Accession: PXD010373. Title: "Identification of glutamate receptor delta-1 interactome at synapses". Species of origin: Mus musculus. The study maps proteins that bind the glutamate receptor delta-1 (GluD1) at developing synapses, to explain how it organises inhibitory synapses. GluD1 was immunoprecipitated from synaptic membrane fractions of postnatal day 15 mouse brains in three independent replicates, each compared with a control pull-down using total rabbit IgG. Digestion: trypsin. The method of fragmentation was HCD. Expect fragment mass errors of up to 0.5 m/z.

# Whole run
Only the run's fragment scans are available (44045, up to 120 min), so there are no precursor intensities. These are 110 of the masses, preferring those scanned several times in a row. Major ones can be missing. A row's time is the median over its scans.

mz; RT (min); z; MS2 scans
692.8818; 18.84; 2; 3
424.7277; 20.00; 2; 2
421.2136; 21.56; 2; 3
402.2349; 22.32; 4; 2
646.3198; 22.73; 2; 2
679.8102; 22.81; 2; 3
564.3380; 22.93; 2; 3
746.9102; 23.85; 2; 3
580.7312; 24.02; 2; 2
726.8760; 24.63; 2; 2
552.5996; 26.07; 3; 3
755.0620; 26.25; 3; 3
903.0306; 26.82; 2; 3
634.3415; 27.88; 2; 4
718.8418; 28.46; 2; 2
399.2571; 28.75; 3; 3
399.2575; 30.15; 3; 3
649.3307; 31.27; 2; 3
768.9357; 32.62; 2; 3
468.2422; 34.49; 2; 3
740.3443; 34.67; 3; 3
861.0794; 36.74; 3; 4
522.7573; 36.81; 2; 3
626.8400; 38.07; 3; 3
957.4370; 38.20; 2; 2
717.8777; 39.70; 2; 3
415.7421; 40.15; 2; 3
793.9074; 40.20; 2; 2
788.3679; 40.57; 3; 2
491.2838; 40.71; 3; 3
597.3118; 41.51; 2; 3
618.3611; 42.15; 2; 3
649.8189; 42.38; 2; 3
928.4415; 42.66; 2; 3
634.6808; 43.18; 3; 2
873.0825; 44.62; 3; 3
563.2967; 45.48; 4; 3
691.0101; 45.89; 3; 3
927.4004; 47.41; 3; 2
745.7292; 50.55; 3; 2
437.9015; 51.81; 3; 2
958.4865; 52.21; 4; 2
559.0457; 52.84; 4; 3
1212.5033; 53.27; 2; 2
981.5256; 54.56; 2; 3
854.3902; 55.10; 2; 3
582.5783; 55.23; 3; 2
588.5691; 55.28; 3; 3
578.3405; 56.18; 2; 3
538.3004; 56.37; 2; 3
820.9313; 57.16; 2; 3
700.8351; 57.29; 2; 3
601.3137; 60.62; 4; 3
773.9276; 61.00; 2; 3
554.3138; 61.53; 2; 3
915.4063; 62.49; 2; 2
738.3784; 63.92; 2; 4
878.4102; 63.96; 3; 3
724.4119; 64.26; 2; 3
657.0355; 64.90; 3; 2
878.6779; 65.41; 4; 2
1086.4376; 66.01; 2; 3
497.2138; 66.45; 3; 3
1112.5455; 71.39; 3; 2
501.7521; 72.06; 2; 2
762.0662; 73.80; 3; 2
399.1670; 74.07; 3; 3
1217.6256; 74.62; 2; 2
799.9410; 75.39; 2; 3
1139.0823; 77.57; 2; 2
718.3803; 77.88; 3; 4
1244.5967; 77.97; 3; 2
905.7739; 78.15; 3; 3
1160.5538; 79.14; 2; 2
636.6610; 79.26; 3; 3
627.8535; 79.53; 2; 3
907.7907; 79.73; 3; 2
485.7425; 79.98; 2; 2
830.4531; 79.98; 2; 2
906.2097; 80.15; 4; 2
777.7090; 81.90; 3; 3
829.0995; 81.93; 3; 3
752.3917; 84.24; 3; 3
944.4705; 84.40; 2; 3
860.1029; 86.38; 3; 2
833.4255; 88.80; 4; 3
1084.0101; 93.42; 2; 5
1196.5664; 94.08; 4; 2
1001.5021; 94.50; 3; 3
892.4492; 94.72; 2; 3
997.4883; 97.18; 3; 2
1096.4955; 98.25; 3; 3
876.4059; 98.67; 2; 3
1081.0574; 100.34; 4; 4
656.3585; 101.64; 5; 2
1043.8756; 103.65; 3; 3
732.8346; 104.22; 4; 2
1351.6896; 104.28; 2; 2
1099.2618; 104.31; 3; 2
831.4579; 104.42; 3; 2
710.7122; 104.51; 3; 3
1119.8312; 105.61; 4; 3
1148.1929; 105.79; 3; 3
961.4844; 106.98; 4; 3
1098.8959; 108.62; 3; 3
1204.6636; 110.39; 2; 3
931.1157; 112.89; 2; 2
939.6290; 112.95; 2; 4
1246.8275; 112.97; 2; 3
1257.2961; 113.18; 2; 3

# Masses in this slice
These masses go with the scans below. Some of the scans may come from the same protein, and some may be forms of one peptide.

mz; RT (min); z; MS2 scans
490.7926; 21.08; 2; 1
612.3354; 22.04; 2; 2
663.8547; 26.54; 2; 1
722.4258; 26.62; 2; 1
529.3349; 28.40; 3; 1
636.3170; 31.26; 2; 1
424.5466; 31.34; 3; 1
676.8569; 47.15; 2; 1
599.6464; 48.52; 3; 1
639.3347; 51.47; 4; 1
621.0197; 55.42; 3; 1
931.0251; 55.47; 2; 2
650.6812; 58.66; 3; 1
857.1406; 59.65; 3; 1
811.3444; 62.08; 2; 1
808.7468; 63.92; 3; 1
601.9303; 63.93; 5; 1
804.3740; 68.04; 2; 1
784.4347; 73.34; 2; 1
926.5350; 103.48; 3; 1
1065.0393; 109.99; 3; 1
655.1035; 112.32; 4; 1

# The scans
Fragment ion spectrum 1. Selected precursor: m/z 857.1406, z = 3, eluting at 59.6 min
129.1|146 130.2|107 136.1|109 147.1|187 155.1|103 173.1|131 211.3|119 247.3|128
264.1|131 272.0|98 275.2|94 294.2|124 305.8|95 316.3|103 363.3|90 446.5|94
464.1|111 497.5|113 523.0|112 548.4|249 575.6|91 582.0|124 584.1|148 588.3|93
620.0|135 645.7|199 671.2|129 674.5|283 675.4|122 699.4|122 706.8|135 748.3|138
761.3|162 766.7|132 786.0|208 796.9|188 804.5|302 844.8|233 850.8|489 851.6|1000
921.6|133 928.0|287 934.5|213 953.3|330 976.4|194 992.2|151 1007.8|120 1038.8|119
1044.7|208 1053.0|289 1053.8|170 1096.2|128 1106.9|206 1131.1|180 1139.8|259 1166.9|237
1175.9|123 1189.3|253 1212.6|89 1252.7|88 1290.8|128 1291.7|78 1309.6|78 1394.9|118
Best hit: RLNIIIVSEGAIDMQNKPITSEK - near certain, 99%
Fragment assignments:
129.1|146[a1+ or y1-H2O+] 130.2|107[?] 136.1|109[?] 147.1|187[y1+] 155.1|103[?] 173.1|131[?] 211.3|119[?] 247.3|128[?]
264.1|131[?] 272.0|98[?] 275.2|94[?] 294.2|124[?] 305.8|95[b5++] 316.3|103[?] 363.3|90[y3+] 446.5|94[?]
464.1|111[y4+] 497.5|113[b4+] 523.0|112[y9++] 548.4|249[?] 575.6|91[?] 582.0|124[?] 584.1|148[b11++] 588.3|93[y10++]
620.0|135[?] 645.7|199[?] 671.2|129[?] 674.5|283[y6+] 675.4|122[y6+ isotope] 699.4|122[?] 706.8|135[?] 748.3|138[?]
761.3|162[?] 766.7|132[y14++] 786.0|208[?] 796.9|188[?] 804.5|302[b7-H2O+] 844.8|233[?] 850.8|489[?] 851.6|1000[parent-H2O+++]
921.6|133[?] 928.0|287[?] 934.5|213[?] 953.3|330[?] 976.4|194[?] 992.2|151[?] 1007.8|120[?] 1038.8|119[b9+]
1044.7|208[y9+] 1053.0|289[?] 1053.8|170[?] 1096.2|128[?] 1106.9|206[?] 1131.1|180[?] 1139.8|259[?] 1166.9|237[b11+]
1175.9|123[?] 1189.3|253[?] 1212.6|89[b22++] 1252.7|88[?] 1290.8|128[y11+] 1291.7|78[y11+ isotope] 1309.6|78[?] 1394.9|118[b13+]

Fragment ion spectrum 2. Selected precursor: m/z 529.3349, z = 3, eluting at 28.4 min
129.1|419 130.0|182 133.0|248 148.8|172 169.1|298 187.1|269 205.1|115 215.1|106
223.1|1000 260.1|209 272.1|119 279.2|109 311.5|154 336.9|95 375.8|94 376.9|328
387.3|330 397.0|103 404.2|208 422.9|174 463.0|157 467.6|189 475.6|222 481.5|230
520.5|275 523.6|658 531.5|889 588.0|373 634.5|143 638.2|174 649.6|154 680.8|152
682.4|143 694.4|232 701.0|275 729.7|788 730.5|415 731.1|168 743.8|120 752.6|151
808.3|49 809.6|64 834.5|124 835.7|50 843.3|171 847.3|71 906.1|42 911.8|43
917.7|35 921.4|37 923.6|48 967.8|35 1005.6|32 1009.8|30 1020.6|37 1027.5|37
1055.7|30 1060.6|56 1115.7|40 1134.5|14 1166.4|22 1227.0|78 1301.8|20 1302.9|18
Best hit: KGPELPLVPVKRPR - near certain, 99%
Fragment assignments:
129.1|419[?] 130.0|182[?] 133.0|248[?] 148.8|172[?] 169.1|298[b2-NH3+] 187.1|269[?] 205.1|115[?] 215.1|106[?]
223.1|1000[?] 260.1|209[?] 272.1|119[y2+] 279.2|109[?] 311.5|154[?] 336.9|95[?] 375.8|94[?] 376.9|328[y6++]
387.3|330[b11+++] 397.0|103[?] 404.2|208[?] 422.9|174[?] 463.0|157[?] 467.6|189[y12+++] 475.6|222[?] 481.5|230[?]
520.5|275[?] 523.6|658[parent-H2O+++] 531.5|889[y9++] 588.0|373[y10++] 634.5|143[?] 638.2|174[?] 649.6|154[?] 680.8|152[?]
682.4|143[?] 694.4|232[?] 701.0|275[y12++] 729.7|788[y13++] 730.5|415[?] 731.1|168[?] 743.8|120[?] 752.6|151[y6+]
808.3|49[?] 809.6|64[?] 834.5|124[b8+] 835.7|50[?] 843.3|171[?] 847.3|71[?] 906.1|42[?] 911.8|43[?]
917.7|35[?] 921.4|37[?] 923.6|48[?] 967.8|35[?] 1005.6|32[?] 1009.8|30[?] 1020.6|37[?] 1027.5|37[?]
1055.7|30[?] 1060.6|56[?] 1115.7|40[?] 1134.5|14[?] 1166.4|22[?] 1227.0|78[?] 1301.8|20[?] 1302.9|18[?]

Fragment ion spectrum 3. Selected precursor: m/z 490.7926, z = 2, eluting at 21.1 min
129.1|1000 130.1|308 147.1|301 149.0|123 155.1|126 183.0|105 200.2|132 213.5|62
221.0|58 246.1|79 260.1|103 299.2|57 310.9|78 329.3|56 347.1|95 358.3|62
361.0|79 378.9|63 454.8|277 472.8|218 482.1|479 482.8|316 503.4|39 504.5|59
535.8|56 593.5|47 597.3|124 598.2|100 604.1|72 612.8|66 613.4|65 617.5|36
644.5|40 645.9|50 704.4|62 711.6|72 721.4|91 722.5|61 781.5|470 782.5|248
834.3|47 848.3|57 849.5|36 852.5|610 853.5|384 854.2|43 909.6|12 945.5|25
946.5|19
Best hit: KAALYSSIK - near certain, 99%
Fragment assignments:
129.1|1000[y1-H2O+] 130.1|308[?] 147.1|301[y1+] 149.0|123[?] 155.1|126[?] 183.0|105[b2-NH3+] 200.2|132[b2+] 213.5|62[?]
221.0|58[?] 246.1|79[?] 260.1|103[y2+] 299.2|57[y5++] 310.9|78[?] 329.3|56[y3-H2O+] 347.1|95[y3+] 358.3|62[?]
361.0|79[?] 378.9|63[?] 454.8|277[?] 472.8|218[?] 482.1|479[parent-H2O++] 482.8|316[?] 503.4|39[?] 504.5|59[?]
535.8|56[?] 593.5|47[?] 597.3|124[y5+] 598.2|100[?] 604.1|72[?] 612.8|66[?] 613.4|65[?] 617.5|36[?]
644.5|40[?] 645.9|50[?] 704.4|62[b7-NH3+] 711.6|72[?] 721.4|91[b7+] 722.5|61[?] 781.5|470[y7+] 782.5|248[y7+ isotope]
834.3|47[?] 848.3|57[?] 849.5|36[?] 852.5|610[y8+] 853.5|384[y8+ isotope] 854.2|43[?] 909.6|12[?] 945.5|25[?]
946.5|19[?]

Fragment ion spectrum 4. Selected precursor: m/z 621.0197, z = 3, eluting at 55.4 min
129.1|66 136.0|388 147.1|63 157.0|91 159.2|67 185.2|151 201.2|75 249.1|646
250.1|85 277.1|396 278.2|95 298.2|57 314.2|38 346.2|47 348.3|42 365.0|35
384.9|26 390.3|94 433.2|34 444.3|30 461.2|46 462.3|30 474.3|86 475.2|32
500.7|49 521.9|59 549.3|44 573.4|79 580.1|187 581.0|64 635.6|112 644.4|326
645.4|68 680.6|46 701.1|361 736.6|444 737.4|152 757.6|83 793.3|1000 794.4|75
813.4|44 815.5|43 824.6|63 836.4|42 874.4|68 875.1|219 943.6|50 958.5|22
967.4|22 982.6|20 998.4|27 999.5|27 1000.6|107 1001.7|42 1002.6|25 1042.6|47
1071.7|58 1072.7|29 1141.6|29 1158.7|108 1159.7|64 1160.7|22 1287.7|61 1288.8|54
Best hit: IYLAIESANELAVQKAK - near certain, 99%
Fragment assignments:
129.1|66[y1-H2O+] 136.0|388[immonium Y] 147.1|63[y1+] 157.0|91[?] 159.2|67[?] 185.2|151[?] 201.2|75[y2-NH3+] 249.1|646[a2+]
250.1|85[?] 277.1|396[b2+] 278.2|95[?] 298.2|57[?] 314.2|38[?] 346.2|47[y3+] 348.3|42[?] 365.0|35[?]
384.9|26[?] 390.3|94[b3+] 433.2|34[?] 444.3|30[?] 461.2|46[b4+] 462.3|30[?] 474.3|86[y4+] 475.2|32[y4+ isotope]
500.7|49[y9++] 521.9|59[?] 549.3|44[?] 573.4|79[y5+] 580.1|187[y11++] 581.0|64[?] 635.6|112[y12-H2O++] 644.4|326[y6+]
645.4|68[y6+ isotope] 680.6|46[?] 701.1|361[y13++] 736.6|444[y14++] 737.4|152[?] 757.6|83[y7+] 793.3|1000[y15++] 794.4|75[?]
813.4|44[?] 815.5|43[?] 824.6|63[?] 836.4|42[?] 874.4|68[?] 875.1|219[?] 943.6|50[?] 958.5|22[b9-NH3+]
967.4|22[?] 982.6|20[?] 998.4|27[?] 999.5|27[?] 1000.6|107[y9+] 1001.7|42[y9+ isotope] 1002.6|25[?] 1042.6|47[?]
1071.7|58[y10+] 1072.7|29[y10+ isotope] 1141.6|29[y11-NH3+] 1158.7|108[y11+] 1159.7|64[y11+ isotope] 1160.7|22[?] 1287.7|61[y12+] 1288.8|54[?]

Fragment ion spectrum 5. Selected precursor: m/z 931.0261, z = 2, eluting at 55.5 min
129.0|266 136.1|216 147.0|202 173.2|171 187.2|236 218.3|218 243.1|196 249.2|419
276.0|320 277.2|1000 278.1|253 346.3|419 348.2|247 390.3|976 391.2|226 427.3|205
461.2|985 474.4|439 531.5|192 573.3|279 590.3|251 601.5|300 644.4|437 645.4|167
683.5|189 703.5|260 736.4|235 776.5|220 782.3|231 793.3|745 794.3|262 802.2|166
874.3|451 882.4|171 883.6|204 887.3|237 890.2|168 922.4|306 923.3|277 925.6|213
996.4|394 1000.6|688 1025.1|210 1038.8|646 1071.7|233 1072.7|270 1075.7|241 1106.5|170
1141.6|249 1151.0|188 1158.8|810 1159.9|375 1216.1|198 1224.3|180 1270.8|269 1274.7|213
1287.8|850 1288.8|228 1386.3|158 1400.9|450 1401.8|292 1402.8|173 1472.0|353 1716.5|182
The same neutral mass as scan 4, in a different charge state and at about the same time. Shared peaks include that scan's y5+, y6+, y9+, y10+, y11+, y12+, y14++ and y15++.
Best hit: IYLAIESANELAVQKAK - near certain, 99%
Fragment assignments:
129.0|266[y1-H2O+] 136.1|216[immonium Y] 147.0|202[y1+] 173.2|171[?] 187.2|236[?] 218.3|218[y2+] 243.1|196[?] 249.2|419[a2+]
276.0|320[?] 277.2|1000[b2+] 278.1|253[?] 346.3|419[y3+] 348.2|247[?] 390.3|976[b3+] 391.2|226[b3+ isotope] 427.3|205[?]
461.2|985[b4+] 474.4|439[y4+] 531.5|192[?] 573.3|279[y5+] 590.3|251[?] 601.5|300[?] 644.4|437[y6+] 645.4|167[y6+ isotope]
683.5|189[?] 703.5|260[b6+] 736.4|235[y14++] 776.5|220[?] 782.3|231[?] 793.3|745[y15++] 794.3|262[?] 802.2|166[?]
874.3|451[?] 882.4|171[?] 883.6|204[?] 887.3|237[?] 890.2|168[?] 922.4|306[parent-H2O++] 923.3|277[?] 925.6|213[?]
996.4|394[?] 1000.6|688[y9+] 1025.1|210[?] 1038.8|646[?] 1071.7|233[y10+] 1072.7|270[?] 1075.7|241[?] 1106.5|170[?]
1141.6|249[y11-NH3+] 1151.0|188[?] 1158.8|810[y11+] 1159.9|375[y11+ isotope] 1216.1|198[?] 1224.3|180[?] 1270.8|269[b12-H2O+ or y12-NH3+] 1274.7|213[?]
1287.8|850[y12+] 1288.8|228[?] 1386.3|158[?] 1400.9|450[y13+] 1401.8|292[y13+ isotope] 1402.8|173[?] 1472.0|353[y14+] 1716.5|182[?]

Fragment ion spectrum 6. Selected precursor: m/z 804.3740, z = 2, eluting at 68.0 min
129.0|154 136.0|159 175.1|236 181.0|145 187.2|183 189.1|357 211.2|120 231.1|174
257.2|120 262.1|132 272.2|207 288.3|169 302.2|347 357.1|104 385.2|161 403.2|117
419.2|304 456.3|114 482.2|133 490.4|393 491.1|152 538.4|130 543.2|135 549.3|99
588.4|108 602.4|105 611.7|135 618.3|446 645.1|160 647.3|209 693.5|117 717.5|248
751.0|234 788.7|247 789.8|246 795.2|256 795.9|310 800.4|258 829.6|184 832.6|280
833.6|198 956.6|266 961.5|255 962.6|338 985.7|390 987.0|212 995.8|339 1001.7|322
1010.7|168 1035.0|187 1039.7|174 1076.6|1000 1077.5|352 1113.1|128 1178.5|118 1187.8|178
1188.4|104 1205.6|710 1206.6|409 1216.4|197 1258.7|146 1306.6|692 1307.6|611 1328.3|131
Best hit: MGLTEDEDVQAMLR - near certain, 99%
Fragment assignments:
129.0|154[?] 136.0|159[?] 175.1|236[y1+] 181.0|145[?] 187.2|183[?] 189.1|357[b2+] 211.2|120[?] 231.1|174[?]
257.2|120[?] 262.1|132[?] 272.2|207[?] 288.3|169[y2+] 302.2|347[b3+] 357.1|104[?] 385.2|161[b4-H2O+] 403.2|117[b4+]
419.2|304[y3+] 456.3|114[?] 482.2|133[?] 490.4|393[y4+] 491.1|152[?] 538.4|130[?] 543.2|135[?] 549.3|99[?]
588.4|108[?] 602.4|105[?] 611.7|135[?] 618.3|446[y5+] 645.1|160[?] 647.3|209[b6+] 693.5|117[?] 717.5|248[y6+]
751.0|234[?] 788.7|247[?] 789.8|246[?] 795.2|256[?] 795.9|310[?] 800.4|258[?] 829.6|184[?] 832.6|280[y7+]
833.6|198[?] 956.6|266[?] 961.5|255[y8+] 962.6|338[?] 985.7|390[?] 987.0|212[?] 995.8|339[?] 1001.7|322[?]
1010.7|168[?] 1035.0|187[?] 1039.7|174[?] 1076.6|1000[y9+] 1077.5|352[y9+ isotope] 1113.1|128[?] 1178.5|118[?] 1187.8|178[?]
1188.4|104[?] 1205.6|710[y10+] 1206.6|409[y10+ isotope] 1216.4|197[?] 1258.7|146[?] 1306.6|692[y11+] 1307.6|611[y11+ isotope] 1328.3|131[?]

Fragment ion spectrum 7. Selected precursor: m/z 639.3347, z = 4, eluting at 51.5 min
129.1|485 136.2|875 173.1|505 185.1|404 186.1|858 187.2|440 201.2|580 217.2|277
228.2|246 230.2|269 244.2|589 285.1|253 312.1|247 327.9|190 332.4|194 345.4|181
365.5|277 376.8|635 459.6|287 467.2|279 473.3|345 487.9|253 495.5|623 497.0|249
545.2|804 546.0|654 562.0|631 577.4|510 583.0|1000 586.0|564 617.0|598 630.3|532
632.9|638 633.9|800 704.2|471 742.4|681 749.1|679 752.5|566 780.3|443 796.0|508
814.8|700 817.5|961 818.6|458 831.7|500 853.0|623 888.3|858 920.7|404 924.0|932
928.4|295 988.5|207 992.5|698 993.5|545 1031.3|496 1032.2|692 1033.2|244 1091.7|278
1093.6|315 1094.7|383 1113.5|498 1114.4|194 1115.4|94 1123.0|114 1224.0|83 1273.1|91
Best hit: ISEYSEAAITIRGTYFPPGKEPK - very likely, 95%
Fragment assignments:
129.1|485[y1-H2O+] 136.2|875[immonium Y] 173.1|505[a2+] 185.1|404[?] 186.1|858[?] 187.2|440[?] 201.2|580[b2+] 217.2|277[?]
228.2|246[?] 230.2|269[?] 244.2|589[y2+] 285.1|253[?] 312.1|247[b3-H2O+] 327.9|190[?] 332.4|194[?] 345.4|181[?]
365.5|277[?] 376.8|635[?] 459.6|287[?] 467.2|279[?] 473.3|345[?] 487.9|253[?] 495.5|623[?] 497.0|249[?]
545.2|804[?] 546.0|654[?] 562.0|631[?] 577.4|510[?] 583.0|1000[?] 586.0|564[?] 617.0|598[?] 630.3|532[?]
632.9|638[?] 633.9|800[?] 704.2|471[?] 742.4|681[?] 749.1|679[?] 752.5|566[y7+] 780.3|443[b7+] 796.0|508[y14++]
814.8|700[y22+++] 817.5|961[?] 818.6|458[?] 831.7|500[?] 853.0|623[?] 888.3|858[y16++] 920.7|404[?] 924.0|932[y17++]
928.4|295[?] 988.5|207[?] 992.5|698[?] 993.5|545[?] 1031.3|496[?] 1032.2|692[?] 1033.2|244[?] 1091.7|278[b20++]
1093.6|315[?] 1094.7|383[?] 1113.5|498[y20++] 1114.4|194[?] 1115.4|94[?] 1123.0|114[?] 1224.0|83[?] 1273.1|91[?]

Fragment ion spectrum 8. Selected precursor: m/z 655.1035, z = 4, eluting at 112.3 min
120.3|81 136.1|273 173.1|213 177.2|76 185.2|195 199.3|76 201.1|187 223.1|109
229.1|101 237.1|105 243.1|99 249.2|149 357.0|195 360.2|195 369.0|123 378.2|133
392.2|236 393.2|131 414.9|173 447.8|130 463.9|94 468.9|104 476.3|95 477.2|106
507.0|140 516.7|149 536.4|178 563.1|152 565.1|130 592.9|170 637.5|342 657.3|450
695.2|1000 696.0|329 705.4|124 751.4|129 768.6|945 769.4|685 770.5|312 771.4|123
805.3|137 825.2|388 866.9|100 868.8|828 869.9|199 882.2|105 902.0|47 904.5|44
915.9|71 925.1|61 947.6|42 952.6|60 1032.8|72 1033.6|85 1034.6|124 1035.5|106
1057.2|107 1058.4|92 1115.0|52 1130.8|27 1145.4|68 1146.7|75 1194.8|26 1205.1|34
Best hit: LDYITYLSIFDQLFDIPKERK - near certain, 99%
Fragment assignments:
120.3|81[immonium F] 136.1|273[immonium Y] 173.1|213[?] 177.2|76[?] 185.2|195[?] 199.3|76[?] 201.1|187[a2+] 223.1|109[?]
229.1|101[b2+] 237.1|105[?] 243.1|99[?] 249.2|149[?] 357.0|195[?] 360.2|195[?] 369.0|123[?] 378.2|133[?]
392.2|236[b3+] 393.2|131[?] 414.9|173[?] 447.8|130[?] 463.9|94[y11+++] 468.9|104[?] 476.3|95[?] 477.2|106[?]
507.0|140[?] 516.7|149[?] 536.4|178[?] 563.1|152[?] 565.1|130[?] 592.9|170[?] 637.5|342[y10++] 657.3|450[y5+]
695.2|1000[y11++] 696.0|329[?] 705.4|124[y17+++] 751.4|129[b6-H2O+] 768.6|945[y12++] 769.4|685[?] 770.5|312[?] 771.4|123[?]
805.3|137[?] 825.2|388[y13++] 866.9|100[b14++] 868.8|828[y14++] 869.9|199[?] 882.2|105[?] 902.0|47[?] 904.5|44[?]
915.9|71[?] 925.1|61[y15++] 947.6|42[?] 952.6|60[?] 1032.8|72[y8+] 1033.6|85[?] 1034.6|124[?] 1035.5|106[?]
1057.2|107[y17++] 1058.4|92[?] 1115.0|52[?] 1130.8|27[?] 1145.4|68[?] 1146.7|75[?] 1194.8|26[?] 1205.1|34[?]

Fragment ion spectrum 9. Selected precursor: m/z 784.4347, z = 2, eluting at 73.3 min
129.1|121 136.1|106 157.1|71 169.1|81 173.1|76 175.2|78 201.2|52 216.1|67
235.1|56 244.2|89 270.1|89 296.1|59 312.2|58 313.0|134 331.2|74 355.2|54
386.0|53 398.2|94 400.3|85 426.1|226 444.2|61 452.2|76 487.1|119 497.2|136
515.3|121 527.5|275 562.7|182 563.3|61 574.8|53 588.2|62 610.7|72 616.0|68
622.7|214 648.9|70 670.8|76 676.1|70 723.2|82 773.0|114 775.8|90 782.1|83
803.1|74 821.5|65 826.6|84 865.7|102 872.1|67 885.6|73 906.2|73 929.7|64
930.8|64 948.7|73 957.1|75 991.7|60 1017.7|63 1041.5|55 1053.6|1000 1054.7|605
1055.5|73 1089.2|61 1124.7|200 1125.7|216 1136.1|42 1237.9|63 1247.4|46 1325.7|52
Best hit: DGASLAPATLFVHIR - near certain, 99%
Fragment assignments:
129.1|121[?] 136.1|106[?] 157.1|71[y1-H2O+] 169.1|81[?] 173.1|76[b2+] 175.2|78[y1+] 201.2|52[?] 216.1|67[a3+]
235.1|56[?] 244.2|89[b3+] 270.1|89[y2-H2O+] 296.1|59[?] 312.2|58[?] 313.0|134[b4-H2O+] 331.2|74[b4+] 355.2|54[?]
386.0|53[?] 398.2|94[?] 400.3|85[?] 426.1|226[b5-H2O+] 444.2|61[b5+] 452.2|76[?] 487.1|119[?] 497.2|136[b6-H2O+]
515.3|121[b6+] 527.5|275[y9++] 562.7|182[?] 563.3|61[?] 574.8|53[?] 588.2|62[?] 610.7|72[?] 616.0|68[?]
622.7|214[?] 648.9|70[?] 670.8|76[?] 676.1|70[?] 723.2|82[?] 773.0|114[?] 775.8|90[?] 782.1|83[?]
803.1|74[?] 821.5|65[?] 826.6|84[?] 865.7|102[?] 872.1|67[?] 885.6|73[y7+] 906.2|73[?] 929.7|64[?]
930.8|64[?] 948.7|73[?] 957.1|75[?] 991.7|60[?] 1017.7|63[?] 1041.5|55[?] 1053.6|1000[y9+] 1054.7|605[y9+ isotope]
1055.5|73[?] 1089.2|61[?] 1124.7|200[y10+] 1125.7|216[b12-H2O+] 1136.1|42[?] 1237.9|63[y11+] 1247.4|46[?] 1325.7|52[?]

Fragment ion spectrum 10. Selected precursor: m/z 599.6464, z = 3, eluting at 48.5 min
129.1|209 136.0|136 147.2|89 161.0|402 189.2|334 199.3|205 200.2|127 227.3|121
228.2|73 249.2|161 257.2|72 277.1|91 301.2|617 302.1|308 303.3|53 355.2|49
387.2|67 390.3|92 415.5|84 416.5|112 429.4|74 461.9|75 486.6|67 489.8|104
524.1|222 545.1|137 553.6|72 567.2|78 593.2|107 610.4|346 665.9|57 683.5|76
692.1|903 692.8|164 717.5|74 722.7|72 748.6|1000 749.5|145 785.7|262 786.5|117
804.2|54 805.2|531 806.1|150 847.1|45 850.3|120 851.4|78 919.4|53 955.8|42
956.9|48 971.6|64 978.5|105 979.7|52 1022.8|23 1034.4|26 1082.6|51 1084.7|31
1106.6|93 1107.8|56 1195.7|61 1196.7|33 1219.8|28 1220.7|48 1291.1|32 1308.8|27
Best hit: GMILYLQKEEYQPGK - near certain, 99%
Fragment assignments:
129.1|209[y1-H2O+] 136.0|136[immonium Y] 147.2|89[y1+] 161.0|402[a2+] 189.2|334[b2+] 199.3|205[?] 200.2|127[?] 227.3|121[?]
228.2|73[?] 249.2|161[?] 257.2|72[?] 277.1|91[?] 301.2|617[y3+] 302.1|308[?] 303.3|53[?] 355.2|49[?]
387.2|67[a4+] 390.3|92[?] 415.5|84[?] 416.5|112[?] 429.4|74[?] 461.9|75[?] 486.6|67[?] 489.8|104[y8++]
524.1|222[?] 545.1|137[?] 553.6|72[y9++] 567.2|78[?] 593.2|107[?] 610.4|346[y10++] 665.9|57[?] 683.5|76[?]
692.1|903[y11++] 692.8|164[?] 717.5|74[?] 722.7|72[?] 748.6|1000[y12++] 749.5|145[?] 785.7|262[?] 786.5|117[?]
804.2|54[?] 805.2|531[y13++] 806.1|150[?] 847.1|45[?] 850.3|120[y7+] 851.4|78[y7+ isotope] 919.4|53[?] 955.8|42[?]
956.9|48[?] 971.6|64[?] 978.5|105[y8+] 979.7|52[?] 1022.8|23[?] 1034.4|26[?] 1082.6|51[?] 1084.7|31[?]
1106.6|93[y9+] 1107.8|56[y9+ isotope] 1195.7|61[?] 1196.7|33[?] 1219.8|28[?] 1220.7|48[?] 1291.1|32[?] 1308.8|27[?]

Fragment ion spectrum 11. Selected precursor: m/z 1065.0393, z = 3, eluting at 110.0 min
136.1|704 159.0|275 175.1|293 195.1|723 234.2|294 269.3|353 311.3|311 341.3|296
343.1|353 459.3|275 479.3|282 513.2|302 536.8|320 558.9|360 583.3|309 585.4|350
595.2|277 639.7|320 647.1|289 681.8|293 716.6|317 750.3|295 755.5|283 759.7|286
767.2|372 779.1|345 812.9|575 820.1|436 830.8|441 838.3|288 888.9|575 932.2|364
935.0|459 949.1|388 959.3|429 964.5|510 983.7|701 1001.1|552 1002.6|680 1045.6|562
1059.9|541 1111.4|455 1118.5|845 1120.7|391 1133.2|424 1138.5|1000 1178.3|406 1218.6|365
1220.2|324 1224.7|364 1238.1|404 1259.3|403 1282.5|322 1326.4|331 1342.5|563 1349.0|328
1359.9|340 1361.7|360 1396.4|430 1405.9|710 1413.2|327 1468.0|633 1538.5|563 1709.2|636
Best hit: unknown

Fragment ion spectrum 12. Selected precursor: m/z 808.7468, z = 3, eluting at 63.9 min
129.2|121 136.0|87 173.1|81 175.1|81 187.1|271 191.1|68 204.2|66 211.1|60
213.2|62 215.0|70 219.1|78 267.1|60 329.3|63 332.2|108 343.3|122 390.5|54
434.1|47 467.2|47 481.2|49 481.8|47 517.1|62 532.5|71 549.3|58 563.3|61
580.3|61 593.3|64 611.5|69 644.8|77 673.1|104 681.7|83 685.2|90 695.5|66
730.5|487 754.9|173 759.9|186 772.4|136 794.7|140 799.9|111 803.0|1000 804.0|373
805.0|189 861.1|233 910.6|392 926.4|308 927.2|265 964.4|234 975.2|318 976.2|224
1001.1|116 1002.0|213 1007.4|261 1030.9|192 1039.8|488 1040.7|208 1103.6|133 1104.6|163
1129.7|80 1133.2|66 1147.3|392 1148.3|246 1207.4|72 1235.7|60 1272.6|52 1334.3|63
Best hit: MSQEEVNVFRLEMEGITVKGK - near certain, 99%
Fragment assignments:
129.2|121[y1-H2O+] 136.0|87[?] 173.1|81[?] 175.1|81[?] 187.1|271[y2-NH3+] 191.1|68[a2+] 204.2|66[y2+] 211.1|60[?]
213.2|62[?] 215.0|70[?] 219.1|78[b2+] 267.1|60[?] 329.3|63[?] 332.2|108[y3+] 343.3|122[?] 390.5|54[?]
434.1|47[?] 467.2|47[?] 481.2|49[?] 481.8|47[y9++] 517.1|62[?] 532.5|71[y5+] 549.3|58[?] 563.3|61[?]
580.3|61[?] 593.3|64[?] 611.5|69[?] 644.8|77[?] 673.1|104[?] 681.7|83[?] 685.2|90[?] 695.5|66[?]
730.5|487[?] 754.9|173[y13++] 759.9|186[?] 772.4|136[?] 794.7|140[?] 799.9|111[?] 803.0|1000[parent-H2O+++] 804.0|373[?]
805.0|189[?] 861.1|233[y15++] 910.6|392[y16++] 926.4|308[?] 927.2|265[?] 964.4|234[?] 975.2|318[y17++] 976.2|224[?]
1001.1|116[?] 1002.0|213[?] 1007.4|261[?] 1030.9|192[?] 1039.8|488[y18++] 1040.7|208[?] 1103.6|133[y19++] 1104.6|163[?]
1129.7|80[?] 1133.2|66[?] 1147.3|392[y20++] 1148.3|246[?] 1207.4|72[?] 1235.7|60[?] 1272.6|52[?] 1334.3|63[?]

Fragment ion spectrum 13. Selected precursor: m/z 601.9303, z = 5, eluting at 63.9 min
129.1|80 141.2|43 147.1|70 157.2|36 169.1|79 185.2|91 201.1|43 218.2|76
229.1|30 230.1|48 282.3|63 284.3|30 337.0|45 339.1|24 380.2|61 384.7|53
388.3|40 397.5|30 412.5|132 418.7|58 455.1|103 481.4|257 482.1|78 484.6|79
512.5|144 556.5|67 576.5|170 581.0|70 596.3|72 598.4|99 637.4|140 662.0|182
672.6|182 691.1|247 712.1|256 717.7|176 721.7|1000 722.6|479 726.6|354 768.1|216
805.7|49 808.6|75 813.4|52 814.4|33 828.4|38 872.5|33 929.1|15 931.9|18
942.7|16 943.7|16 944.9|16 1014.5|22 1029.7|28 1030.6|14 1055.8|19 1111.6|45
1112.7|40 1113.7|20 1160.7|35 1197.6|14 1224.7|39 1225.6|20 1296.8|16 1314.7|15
Best hit: HGYEKPTPIQTQAIPAIMSGRDLIGIAK - near certain, 99%
Fragment assignments:
129.1|80[y1-H2O+] 141.2|43[?] 147.1|70[y1+] 157.2|36[?] 169.1|79[?] 185.2|91[?] 201.1|43[y2-NH3+] 218.2|76[y2+]
229.1|30[?] 230.1|48[?] 282.3|63[?] 284.3|30[?] 337.0|45[?] 339.1|24[?] 380.2|61[?] 384.7|53[?]
388.3|40[y4+] 397.5|30[?] 412.5|132[?] 418.7|58[?] 455.1|103[?] 481.4|257[y14+++] 482.1|78[?] 484.6|79[?]
512.5|144[b9++] 556.5|67[?] 576.5|170[b10++] 581.0|70[y11++] 596.3|72[?] 598.4|99[parent-H2O^5] 637.4|140[y12++] 662.0|182[y19+++]
672.6|182[?] 691.1|247[b12++] 712.1|256[b6+] 717.7|176[?] 721.7|1000[y14++] 722.6|479[?] 726.6|354[b13++] 768.1|216[?]
805.7|49[?] 808.6|75[?] 813.4|52[?] 814.4|33[?] 828.4|38[?] 872.5|33[?] 929.1|15[?] 931.9|18[?]
942.7|16[?] 943.7|16[?] 944.9|16[?] 1014.5|22[?] 1029.7|28[y10+] 1030.6|14[y10+ isotope] 1055.8|19[?] 1111.6|45[?]
1112.7|40[?] 1113.7|20[?] 1160.7|35[y11+] 1197.6|14[?] 1224.7|39[?] 1225.6|20[?] 1296.8|16[?] 1314.7|15[?]

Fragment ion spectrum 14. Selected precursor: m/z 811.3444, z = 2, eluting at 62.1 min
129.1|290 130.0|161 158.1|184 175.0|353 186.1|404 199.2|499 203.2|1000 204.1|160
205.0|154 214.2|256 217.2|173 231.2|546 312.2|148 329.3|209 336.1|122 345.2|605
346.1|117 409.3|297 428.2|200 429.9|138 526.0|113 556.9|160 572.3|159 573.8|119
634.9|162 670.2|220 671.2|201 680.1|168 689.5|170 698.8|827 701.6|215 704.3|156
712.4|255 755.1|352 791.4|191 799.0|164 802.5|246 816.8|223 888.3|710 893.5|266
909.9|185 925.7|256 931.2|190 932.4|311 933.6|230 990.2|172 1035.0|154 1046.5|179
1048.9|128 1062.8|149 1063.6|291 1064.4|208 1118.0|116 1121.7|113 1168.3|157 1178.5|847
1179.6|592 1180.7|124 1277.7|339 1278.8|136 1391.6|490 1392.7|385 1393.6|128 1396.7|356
Best hit: MVNVDMNDMYAYR - near certain, 99%
Fragment assignments:
129.1|290[?] 130.0|161[?] 158.1|184[y1-NH3+] 175.0|353[y1+] 186.1|404[?] 199.2|499[?] 203.2|1000[a2+] 204.1|160[?]
205.0|154[?] 214.2|256[?] 217.2|173[?] 231.2|546[b2+] 312.2|148[?] 329.3|209[?] 336.1|122[?] 345.2|605[b3+]
346.1|117[?] 409.3|297[y3+] 428.2|200[?] 429.9|138[?] 526.0|113[?] 556.9|160[?] 572.3|159[y4+] 573.8|119[?]
634.9|162[?] 670.2|220[?] 671.2|201[?] 680.1|168[?] 689.5|170[?] 698.8|827[?] 701.6|215[?] 704.3|156[?]
712.4|255[?] 755.1|352[?] 791.4|191[?] 799.0|164[?] 802.5|246[parent-H2O++] 816.8|223[?] 888.3|710[?] 893.5|266[?]
909.9|185[?] 925.7|256[?] 931.2|190[?] 932.4|311[y7+] 933.6|230[y7+ isotope] 990.2|172[?] 1035.0|154[?] 1046.5|179[y8-NH3+]
1048.9|128[?] 1062.8|149[?] 1063.6|291[y8+] 1064.4|208[y8+ isotope] 1118.0|116[?] 1121.7|113[?] 1168.3|157[?] 1178.5|847[y9+]
1179.6|592[y9+ isotope] 1180.7|124[?] 1277.7|339[y10+] 1278.8|136[y10+ isotope] 1391.6|490[y11+] 1392.7|385[y11+ isotope] 1393.6|128[?] 1396.7|356[?]

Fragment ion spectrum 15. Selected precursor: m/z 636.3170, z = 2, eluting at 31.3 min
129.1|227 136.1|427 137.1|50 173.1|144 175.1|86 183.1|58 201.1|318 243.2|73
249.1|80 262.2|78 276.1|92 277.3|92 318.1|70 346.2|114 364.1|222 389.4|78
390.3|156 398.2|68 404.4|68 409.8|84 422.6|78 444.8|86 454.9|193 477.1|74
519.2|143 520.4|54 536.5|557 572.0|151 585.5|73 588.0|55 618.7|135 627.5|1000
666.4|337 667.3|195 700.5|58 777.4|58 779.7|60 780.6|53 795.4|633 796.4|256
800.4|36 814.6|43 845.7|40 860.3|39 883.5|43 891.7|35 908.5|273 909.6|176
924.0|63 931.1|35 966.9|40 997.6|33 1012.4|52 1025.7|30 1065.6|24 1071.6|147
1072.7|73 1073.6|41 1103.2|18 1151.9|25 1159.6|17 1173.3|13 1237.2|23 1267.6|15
Best hit: EAYLEFEKSR - near certain, 99%
Fragment assignments:
129.1|227[?] 136.1|427[immonium Y] 137.1|50[?] 173.1|144[a2+] 175.1|86[y1+] 183.1|58[b2-H2O+] 201.1|318[b2+] 243.2|73[?]
249.1|80[?] 262.2|78[y2+] 276.1|92[?] 277.3|92[?] 318.1|70[?] 346.2|114[b3-H2O+] 364.1|222[b3+] 389.4|78[?]
390.3|156[y3+] 398.2|68[y6++] 404.4|68[?] 409.8|84[?] 422.6|78[?] 444.8|86[?] 454.9|193[y7++] 477.1|74[b4+]
519.2|143[y4+] 520.4|54[y4+ isotope] 536.5|557[y8++] 572.0|151[y9++] 585.5|73[?] 588.0|55[?] 618.7|135[?] 627.5|1000[parent-H2O++]
666.4|337[y5+] 667.3|195[?] 700.5|58[?] 777.4|58[y6-H2O+] 779.7|60[?] 780.6|53[?] 795.4|633[y6+] 796.4|256[y6+ isotope]
800.4|36[?] 814.6|43[?] 845.7|40[?] 860.3|39[?] 883.5|43[?] 891.7|35[?] 908.5|273[y7+] 909.6|176[y7+ isotope]
924.0|63[?] 931.1|35[?] 966.9|40[?] 997.6|33[?] 1012.4|52[?] 1025.7|30[?] 1065.6|24[?] 1071.6|147[y8+]
1072.7|73[y8+ isotope] 1073.6|41[?] 1103.2|18[?] 1151.9|25[?] 1159.6|17[?] 1173.3|13[?] 1237.2|23[?] 1267.6|15[?]

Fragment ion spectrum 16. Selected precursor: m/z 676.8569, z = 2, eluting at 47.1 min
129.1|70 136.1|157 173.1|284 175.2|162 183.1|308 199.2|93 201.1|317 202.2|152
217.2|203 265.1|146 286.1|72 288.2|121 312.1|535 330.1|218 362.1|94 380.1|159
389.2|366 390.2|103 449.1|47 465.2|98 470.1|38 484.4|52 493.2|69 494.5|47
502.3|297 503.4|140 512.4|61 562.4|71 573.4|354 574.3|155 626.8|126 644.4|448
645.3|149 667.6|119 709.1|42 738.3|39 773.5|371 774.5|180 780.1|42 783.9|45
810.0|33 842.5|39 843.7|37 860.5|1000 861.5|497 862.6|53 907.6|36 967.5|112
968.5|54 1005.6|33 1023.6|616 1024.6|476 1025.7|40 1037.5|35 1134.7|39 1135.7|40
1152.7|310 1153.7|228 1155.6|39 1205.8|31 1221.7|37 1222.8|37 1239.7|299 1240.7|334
Best hit: ISEYSEAAITIR - near certain, 99%
Fragment assignments:
129.1|70[?] 136.1|157[immonium Y] 173.1|284[a2+] 175.2|162[y1+] 183.1|308[b2-H2O+] 199.2|93[?] 201.1|317[b2+] 202.2|152[?]
217.2|203[?] 265.1|146[?] 286.1|72[?] 288.2|121[y2+] 312.1|535[b3-H2O+] 330.1|218[b3+] 362.1|94[?] 380.1|159[?]
389.2|366[y3+] 390.2|103[y3+ isotope] 449.1|47[?] 465.2|98[a4+] 470.1|38[?] 484.4|52[y4-H2O+] 493.2|69[b4+] 494.5|47[?]
502.3|297[y4+] 503.4|140[?] 512.4|61[y9++] 562.4|71[?] 573.4|354[y5+] 574.3|155[y5+ isotope] 626.8|126[?] 644.4|448[y6+]
645.3|149[y6+ isotope] 667.6|119[?] 709.1|42[?] 738.3|39[?] 773.5|371[y7+] 774.5|180[y7+ isotope] 780.1|42[?] 783.9|45[?]
810.0|33[?] 842.5|39[y8-H2O+] 843.7|37[?] 860.5|1000[y8+] 861.5|497[y8+ isotope] 862.6|53[?] 907.6|36[?] 967.5|112[?]
968.5|54[?] 1005.6|33[y9-H2O+] 1023.6|616[y9+] 1024.6|476[y9+ isotope] 1025.7|40[?] 1037.5|35[a10+] 1134.7|39[y10-H2O+] 1135.7|40[y10-NH3+]
1152.7|310[y10+] 1153.7|228[y10+ isotope] 1155.6|39[?] 1205.8|31[?] 1221.7|37[y11-H2O+] 1222.8|37[?] 1239.7|299[y11+] 1240.7|334[?]

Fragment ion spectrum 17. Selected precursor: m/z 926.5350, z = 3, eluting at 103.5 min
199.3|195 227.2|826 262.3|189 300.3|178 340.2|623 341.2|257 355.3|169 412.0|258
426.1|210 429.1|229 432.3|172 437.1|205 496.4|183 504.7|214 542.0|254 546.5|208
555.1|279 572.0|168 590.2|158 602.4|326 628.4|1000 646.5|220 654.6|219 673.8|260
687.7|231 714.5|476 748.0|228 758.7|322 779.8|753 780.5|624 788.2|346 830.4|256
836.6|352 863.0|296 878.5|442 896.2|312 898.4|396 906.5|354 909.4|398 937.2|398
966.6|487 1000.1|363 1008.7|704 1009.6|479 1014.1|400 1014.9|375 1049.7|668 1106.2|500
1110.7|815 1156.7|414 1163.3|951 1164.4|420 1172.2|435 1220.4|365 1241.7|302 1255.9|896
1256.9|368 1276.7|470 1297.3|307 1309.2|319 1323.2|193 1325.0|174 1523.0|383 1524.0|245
Best hit: LLLLNLASNRLSTLPQEALDGLGSLR - very likely, 90%
Fragment assignments:
199.3|195[a2+] 227.2|826[b2+] 262.3|189[?] 300.3|178[?] 340.2|623[b3+] 341.2|257[?] 355.3|169[?] 412.0|258[?]
426.1|210[?] 429.1|229[?] 432.3|172[y4+] 437.1|205[?] 496.4|183[?] 504.7|214[?] 542.0|254[?] 546.5|208[?]
555.1|279[b10++] 572.0|168[?] 590.2|158[?] 602.4|326[y6+] 628.4|1000[y12++] 646.5|220[?] 654.6|219[?] 673.8|260[?]
687.7|231[?] 714.5|476[?] 748.0|228[?] 758.7|322[?] 779.8|753[?] 780.5|624[?] 788.2|346[?] 830.4|256[y8+]
836.6|352[?] 863.0|296[?] 878.5|442[?] 896.2|312[?] 898.4|396[?] 906.5|354[?] 909.4|398[?] 937.2|398[?]
966.6|487[?] 1000.1|363[?] 1008.7|704[?] 1009.6|479[?] 1014.1|400[y19++] 1014.9|375[?] 1049.7|668[y20++] 1106.2|500[y21++]
1110.7|815[?] 1156.7|414[?] 1163.3|951[y22++] 1164.4|420[?] 1172.2|435[?] 1220.4|365[?] 1241.7|302[?] 1255.9|896[y12+]
1256.9|368[y12+ isotope] 1276.7|470[y24++] 1297.3|307[?] 1309.2|319[?] 1323.2|193[?] 1325.0|174[?] 1523.0|383[b14+] 1524.0|245[b14+ isotope]

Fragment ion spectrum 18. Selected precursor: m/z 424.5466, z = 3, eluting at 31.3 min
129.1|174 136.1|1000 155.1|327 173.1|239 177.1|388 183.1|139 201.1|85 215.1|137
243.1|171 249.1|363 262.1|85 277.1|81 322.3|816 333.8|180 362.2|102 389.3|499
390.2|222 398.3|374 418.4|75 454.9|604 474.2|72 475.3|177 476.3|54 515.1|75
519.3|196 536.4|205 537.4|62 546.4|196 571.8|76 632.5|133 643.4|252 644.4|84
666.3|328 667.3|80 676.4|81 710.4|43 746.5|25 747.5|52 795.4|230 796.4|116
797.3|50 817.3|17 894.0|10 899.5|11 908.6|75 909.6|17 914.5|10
The same neutral mass as scan 15, in a different charge state and at about the same time. Recurring here: that scan's y4+, y5+, y6+, y6++, y7+, y7++, y8++ and y9++.
Best hit: EAYLEFEKSR - near certain, 99%
Fragment assignments:
129.1|174[?] 136.1|1000[immonium Y] 155.1|327[?] 173.1|239[a2+] 177.1|388[?] 183.1|139[b2-H2O+] 201.1|85[b2+] 215.1|137[?]
243.1|171[?] 249.1|363[?] 262.1|85[y2+] 277.1|81[?] 322.3|816[?] 333.8|180[y5++] 362.2|102[?] 389.3|499[y6-H2O++]
390.2|222[?] 398.3|374[y6++] 418.4|75[?] 454.9|604[y7++] 474.2|72[?] 475.3|177[?] 476.3|54[?] 515.1|75[?]
519.3|196[y4+] 536.4|205[y8++] 537.4|62[?] 546.4|196[?] 571.8|76[y9++] 632.5|133[?] 643.4|252[?] 644.4|84[?]
666.3|328[y5+] 667.3|80[y5+ isotope] 676.4|81[?] 710.4|43[?] 746.5|25[?] 747.5|52[?] 795.4|230[y6+] 796.4|116[y6+ isotope]
797.3|50[?] 817.3|17[?] 894.0|10[?] 899.5|11[?] 908.6|75[y7+] 909.6|17[y7+ isotope] 914.5|10[?]

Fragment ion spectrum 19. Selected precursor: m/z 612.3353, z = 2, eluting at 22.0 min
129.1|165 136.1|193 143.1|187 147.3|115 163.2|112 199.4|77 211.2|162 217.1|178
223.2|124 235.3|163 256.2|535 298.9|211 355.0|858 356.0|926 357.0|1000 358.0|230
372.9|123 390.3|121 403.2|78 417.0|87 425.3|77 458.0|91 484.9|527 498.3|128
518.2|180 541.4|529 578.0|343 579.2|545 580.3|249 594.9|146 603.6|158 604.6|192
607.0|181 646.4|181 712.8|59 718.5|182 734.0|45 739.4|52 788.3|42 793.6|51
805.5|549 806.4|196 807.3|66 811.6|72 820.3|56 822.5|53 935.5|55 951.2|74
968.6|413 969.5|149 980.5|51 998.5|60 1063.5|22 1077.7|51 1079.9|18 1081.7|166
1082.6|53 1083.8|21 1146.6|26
Best hit: AALYSSIKNEK - near certain, 99%
Fragment assignments:
129.1|165[y1-H2O+] 136.1|193[immonium Y] 143.1|187[b2+] 147.3|115[y1+] 163.2|112[?] 199.4|77[?] 211.2|162[?] 217.1|178[?]
223.2|124[?] 235.3|163[?] 256.2|535[b3+] 298.9|211[?] 355.0|858[?] 356.0|926[?] 357.0|1000[?] 358.0|230[?]
372.9|123[?] 390.3|121[y3+] 403.2|78[y7++] 417.0|87[?] 425.3|77[?] 458.0|91[?] 484.9|527[y8++] 498.3|128[?]
518.2|180[y4+] 541.4|529[y9++] 578.0|343[?] 579.2|545[?] 580.3|249[?] 594.9|146[?] 603.6|158[parent-H2O++] 604.6|192[?]
607.0|181[?] 646.4|181[?] 712.8|59[?] 718.5|182[y6+] 734.0|45[?] 739.4|52[?] 788.3|42[?] 793.6|51[?]
805.5|549[y7+] 806.4|196[y7+ isotope] 807.3|66[?] 811.6|72[?] 820.3|56[?] 822.5|53[?] 935.5|55[?] 951.2|74[?]
968.6|413[y8+] 969.5|149[y8+ isotope] 980.5|51[?] 998.5|60[?] 1063.5|22[y9-H2O+] 1077.7|51[b10+] 1079.9|18[?] 1081.7|166[y9+]
1082.6|53[y9+ isotope] 1083.8|21[?] 1146.6|26[?]

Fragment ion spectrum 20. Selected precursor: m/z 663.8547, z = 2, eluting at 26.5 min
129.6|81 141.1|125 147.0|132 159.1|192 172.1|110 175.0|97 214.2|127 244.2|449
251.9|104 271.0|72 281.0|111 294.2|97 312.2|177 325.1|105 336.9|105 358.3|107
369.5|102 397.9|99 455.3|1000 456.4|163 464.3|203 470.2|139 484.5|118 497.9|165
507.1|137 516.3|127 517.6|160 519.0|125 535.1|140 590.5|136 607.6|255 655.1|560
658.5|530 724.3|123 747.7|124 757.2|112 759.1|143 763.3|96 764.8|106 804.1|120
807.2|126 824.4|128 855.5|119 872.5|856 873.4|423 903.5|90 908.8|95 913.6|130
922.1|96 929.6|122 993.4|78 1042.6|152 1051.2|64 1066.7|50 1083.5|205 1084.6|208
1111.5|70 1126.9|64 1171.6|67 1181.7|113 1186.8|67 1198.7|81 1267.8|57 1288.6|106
Best hit: RSLSELADPNPK - very likely, 90%
Fragment assignments:
129.6|81[?] 141.1|125[?] 147.0|132[y1+] 159.1|192[?] 172.1|110[?] 175.0|97[?] 214.2|127[?] 244.2|449[y2+ or b2+]
251.9|104[?] 271.0|72[?] 281.0|111[?] 294.2|97[?] 312.2|177[?] 325.1|105[?] 336.9|105[?] 358.3|107[y3+]
369.5|102[?] 397.9|99[?] 455.3|1000[y4+] 456.4|163[y4+ isotope] 464.3|203[?] 470.2|139[?] 484.5|118[?] 497.9|165[?]
507.1|137[?] 516.3|127[?] 517.6|160[?] 519.0|125[?] 535.1|140[?] 590.5|136[?] 607.6|255[?] 655.1|560[parent-H2O++]
658.5|530[?] 724.3|123[?] 747.7|124[?] 757.2|112[?] 759.1|143[?] 763.3|96[?] 764.8|106[?] 804.1|120[?]
807.2|126[?] 824.4|128[?] 855.5|119[b8-NH3+] 872.5|856[b8+] 873.4|423[b8+ isotope] 903.5|90[?] 908.8|95[?] 913.6|130[?]
922.1|96[?] 929.6|122[?] 993.4|78[?] 1042.6|152[?] 1051.2|64[?] 1066.7|50[?] 1083.5|205[y10+ or b10+] 1084.6|208[?]
1111.5|70[?] 1126.9|64[?] 1171.6|67[?] 1181.7|113[?] 1186.8|67[?] 1198.7|81[?] 1267.8|57[?] 1288.6|106[?]

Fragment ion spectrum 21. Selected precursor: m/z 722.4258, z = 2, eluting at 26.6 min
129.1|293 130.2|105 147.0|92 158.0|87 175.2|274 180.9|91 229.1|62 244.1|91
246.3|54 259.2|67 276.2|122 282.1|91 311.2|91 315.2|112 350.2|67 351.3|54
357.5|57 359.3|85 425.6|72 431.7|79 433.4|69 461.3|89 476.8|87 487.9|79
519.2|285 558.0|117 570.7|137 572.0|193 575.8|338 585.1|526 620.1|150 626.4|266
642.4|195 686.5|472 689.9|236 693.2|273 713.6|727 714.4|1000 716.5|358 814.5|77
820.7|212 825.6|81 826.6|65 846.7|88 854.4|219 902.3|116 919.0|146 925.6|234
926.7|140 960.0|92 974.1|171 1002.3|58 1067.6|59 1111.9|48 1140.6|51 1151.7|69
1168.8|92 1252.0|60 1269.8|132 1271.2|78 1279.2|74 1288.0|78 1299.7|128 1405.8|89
Best hit: KFSRPLLPSAATR - very likely, 90%
Fragment assignments:
129.1|293[?] 130.2|105[?] 147.0|92[?] 158.0|87[?] 175.2|274[y1+] 180.9|91[?] 229.1|62[?] 244.1|91[?]
246.3|54[?] 259.2|67[?] 276.2|122[y2+ or b2+] 282.1|91[?] 311.2|91[?] 315.2|112[?] 350.2|67[?] 351.3|54[?]
357.5|57[?] 359.3|85[?] 425.6|72[?] 431.7|79[?] 433.4|69[?] 461.3|89[?] 476.8|87[?] 487.9|79[?]
519.2|285[b4+] 558.0|117[?] 570.7|137[?] 572.0|193[?] 575.8|338[y11-H2O++ or b11-H2O++] 585.1|526[y11++ or b11++] 620.1|150[?] 626.4|266[?]
642.4|195[?] 686.5|472[?] 689.9|236[?] 693.2|273[?] 713.6|727[parent-H2O++] 714.4|1000[parent-NH3++] 716.5|358[?] 814.5|77[a7+]
820.7|212[?] 825.6|81[b7-NH3+] 826.6|65[?] 846.7|88[?] 854.4|219[?] 902.3|116[?] 919.0|146[?] 925.6|234[y9+]
926.7|140[y9+ isotope] 960.0|92[?] 974.1|171[?] 1002.3|58[?] 1067.6|59[?] 1111.9|48[?] 1140.6|51[?] 1151.7|69[?]
1168.8|92[y11+ or b11+] 1252.0|60[?] 1269.8|132[b12+] 1271.2|78[?] 1279.2|74[?] 1288.0|78[?] 1299.7|128[?] 1405.8|89[?]

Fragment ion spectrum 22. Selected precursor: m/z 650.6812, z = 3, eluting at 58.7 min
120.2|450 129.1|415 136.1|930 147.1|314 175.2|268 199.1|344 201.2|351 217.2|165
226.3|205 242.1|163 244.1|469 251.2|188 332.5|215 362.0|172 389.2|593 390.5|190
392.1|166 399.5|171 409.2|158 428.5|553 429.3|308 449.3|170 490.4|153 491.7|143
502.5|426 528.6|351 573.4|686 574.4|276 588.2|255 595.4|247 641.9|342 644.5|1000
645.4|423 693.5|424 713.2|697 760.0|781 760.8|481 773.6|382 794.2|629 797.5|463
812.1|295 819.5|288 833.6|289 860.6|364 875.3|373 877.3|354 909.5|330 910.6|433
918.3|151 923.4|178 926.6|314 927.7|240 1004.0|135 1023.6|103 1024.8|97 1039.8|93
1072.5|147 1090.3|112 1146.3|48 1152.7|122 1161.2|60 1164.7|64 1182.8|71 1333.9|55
Compared with scan 16, the neutral mass is about 597.32 Da heavier. Recurring here: that scan's y3+, y4+, y5+, y6+, y7+, y8+, y9+ and y10+.
Best hit: EALQRISEYSEAAITIR - near certain, 99%
Fragment assignments:
120.2|450[?] 129.1|415[?] 136.1|930[immonium Y] 147.1|314[?] 175.2|268[y1+] 199.1|344[?] 201.2|351[b2+] 217.2|165[?]
226.3|205[?] 242.1|163[?] 244.1|469[?] 251.2|188[?] 332.5|215[?] 362.0|172[?] 389.2|593[y3+] 390.5|190[?]
392.1|166[?] 399.5|171[?] 409.2|158[?] 428.5|553[?] 429.3|308[?] 449.3|170[?] 490.4|153[?] 491.7|143[?]
502.5|426[y4+] 528.6|351[?] 573.4|686[y5+] 574.4|276[y5+ isotope] 588.2|255[?] 595.4|247[?] 641.9|342[?] 644.5|1000[y6+]
645.4|423[y6+ isotope] 693.5|424[b6-H2O+] 713.2|697[?] 760.0|781[?] 760.8|481[?] 773.6|382[y7+] 794.2|629[?] 797.5|463[?]
812.1|295[?] 819.5|288[?] 833.6|289[?] 860.6|364[y8+] 875.3|373[?] 877.3|354[?] 909.5|330[?] 910.6|433[?]
918.3|151[?] 923.4|178[?] 926.6|314[?] 927.7|240[?] 1004.0|135[?] 1023.6|103[y9+] 1024.8|97[?] 1039.8|93[?]
1072.5|147[b9-H2O+] 1090.3|112[?] 1146.3|48[?] 1152.7|122[y10+] 1161.2|60[?] 1164.7|64[?] 1182.8|71[?] 1333.9|55[?]

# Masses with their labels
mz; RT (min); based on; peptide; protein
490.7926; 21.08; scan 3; KAALYSSIK; a variant or close relative of Psd
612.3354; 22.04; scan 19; AALYSSIKNEK; a variant or close relative of Psd
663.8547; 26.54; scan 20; RSLSELADPNPK; Psd
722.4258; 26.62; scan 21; KFSRPLLPSAATR; Psd
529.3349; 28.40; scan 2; KGPELPLVPVKRPR; Snrnp40
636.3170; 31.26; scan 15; EAYLEFEKSR; Psd
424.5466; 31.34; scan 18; EAYLEFEKSR; Psd
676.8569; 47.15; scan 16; ISEYSEAAITIR; Ddx46
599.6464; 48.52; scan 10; GMILYLQKEEYQPGK; Psd
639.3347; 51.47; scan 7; ISEYSEAAITIRGTYFPPGKEPK; Ddx46
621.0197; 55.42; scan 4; IYLAIESANELAVQKAK; Ddx46
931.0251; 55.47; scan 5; IYLAIESANELAVQKAK; Ddx46
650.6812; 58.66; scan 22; EALQRISEYSEAAITIR; Ddx46
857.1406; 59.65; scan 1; RLNIIIVSEGAIDMQNKPITSEK; Pfkp
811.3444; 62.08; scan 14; MVNVDMNDMYAYR; Plcd3
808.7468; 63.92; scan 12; MSQEEVNVFRLEMEGITVKGK; Ddx46
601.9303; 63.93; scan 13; HGYEKPTPIQTQAIPAIMSGRDLIGIAK; Ddx46
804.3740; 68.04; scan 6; MGLTEDEDVQAMLR; Plcd3
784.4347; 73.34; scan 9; DGASLAPATLFVHIR; Plcd3
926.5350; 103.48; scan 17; LLLLNLASNRLSTLPQEALDGLGSLR; Chadl
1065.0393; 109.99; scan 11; unassigned; -
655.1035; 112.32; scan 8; LDYITYLSIFDQLFDIPKERK; Sf3a3

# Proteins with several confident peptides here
- Scans 3, 10, 15, 18, 19, 20 and 21: 6 peptides of PH and SEC7 domain-containing protein 1 (Psd, Q5DTT2) or of its close relatives.
- Scans 4, 5, 7, 12, 13, 16 and 22: 6 peptides of Probable ATP-dependent RNA helicase DDX46 (Ddx46, Q569Z5). These scans cover residues 345-365, 390-417, 954-981 and 987-1003 of its 1032 residues.
- Scans 6, 9 and 14: 3 peptides of 1-phosphatidylinositol 4,5-bisphosphate phosphodiesterase delta-3 (Plcd3, Q8K2J0). These scans cover residues 50-63, 209-221 and 767-781 of its 785 residues.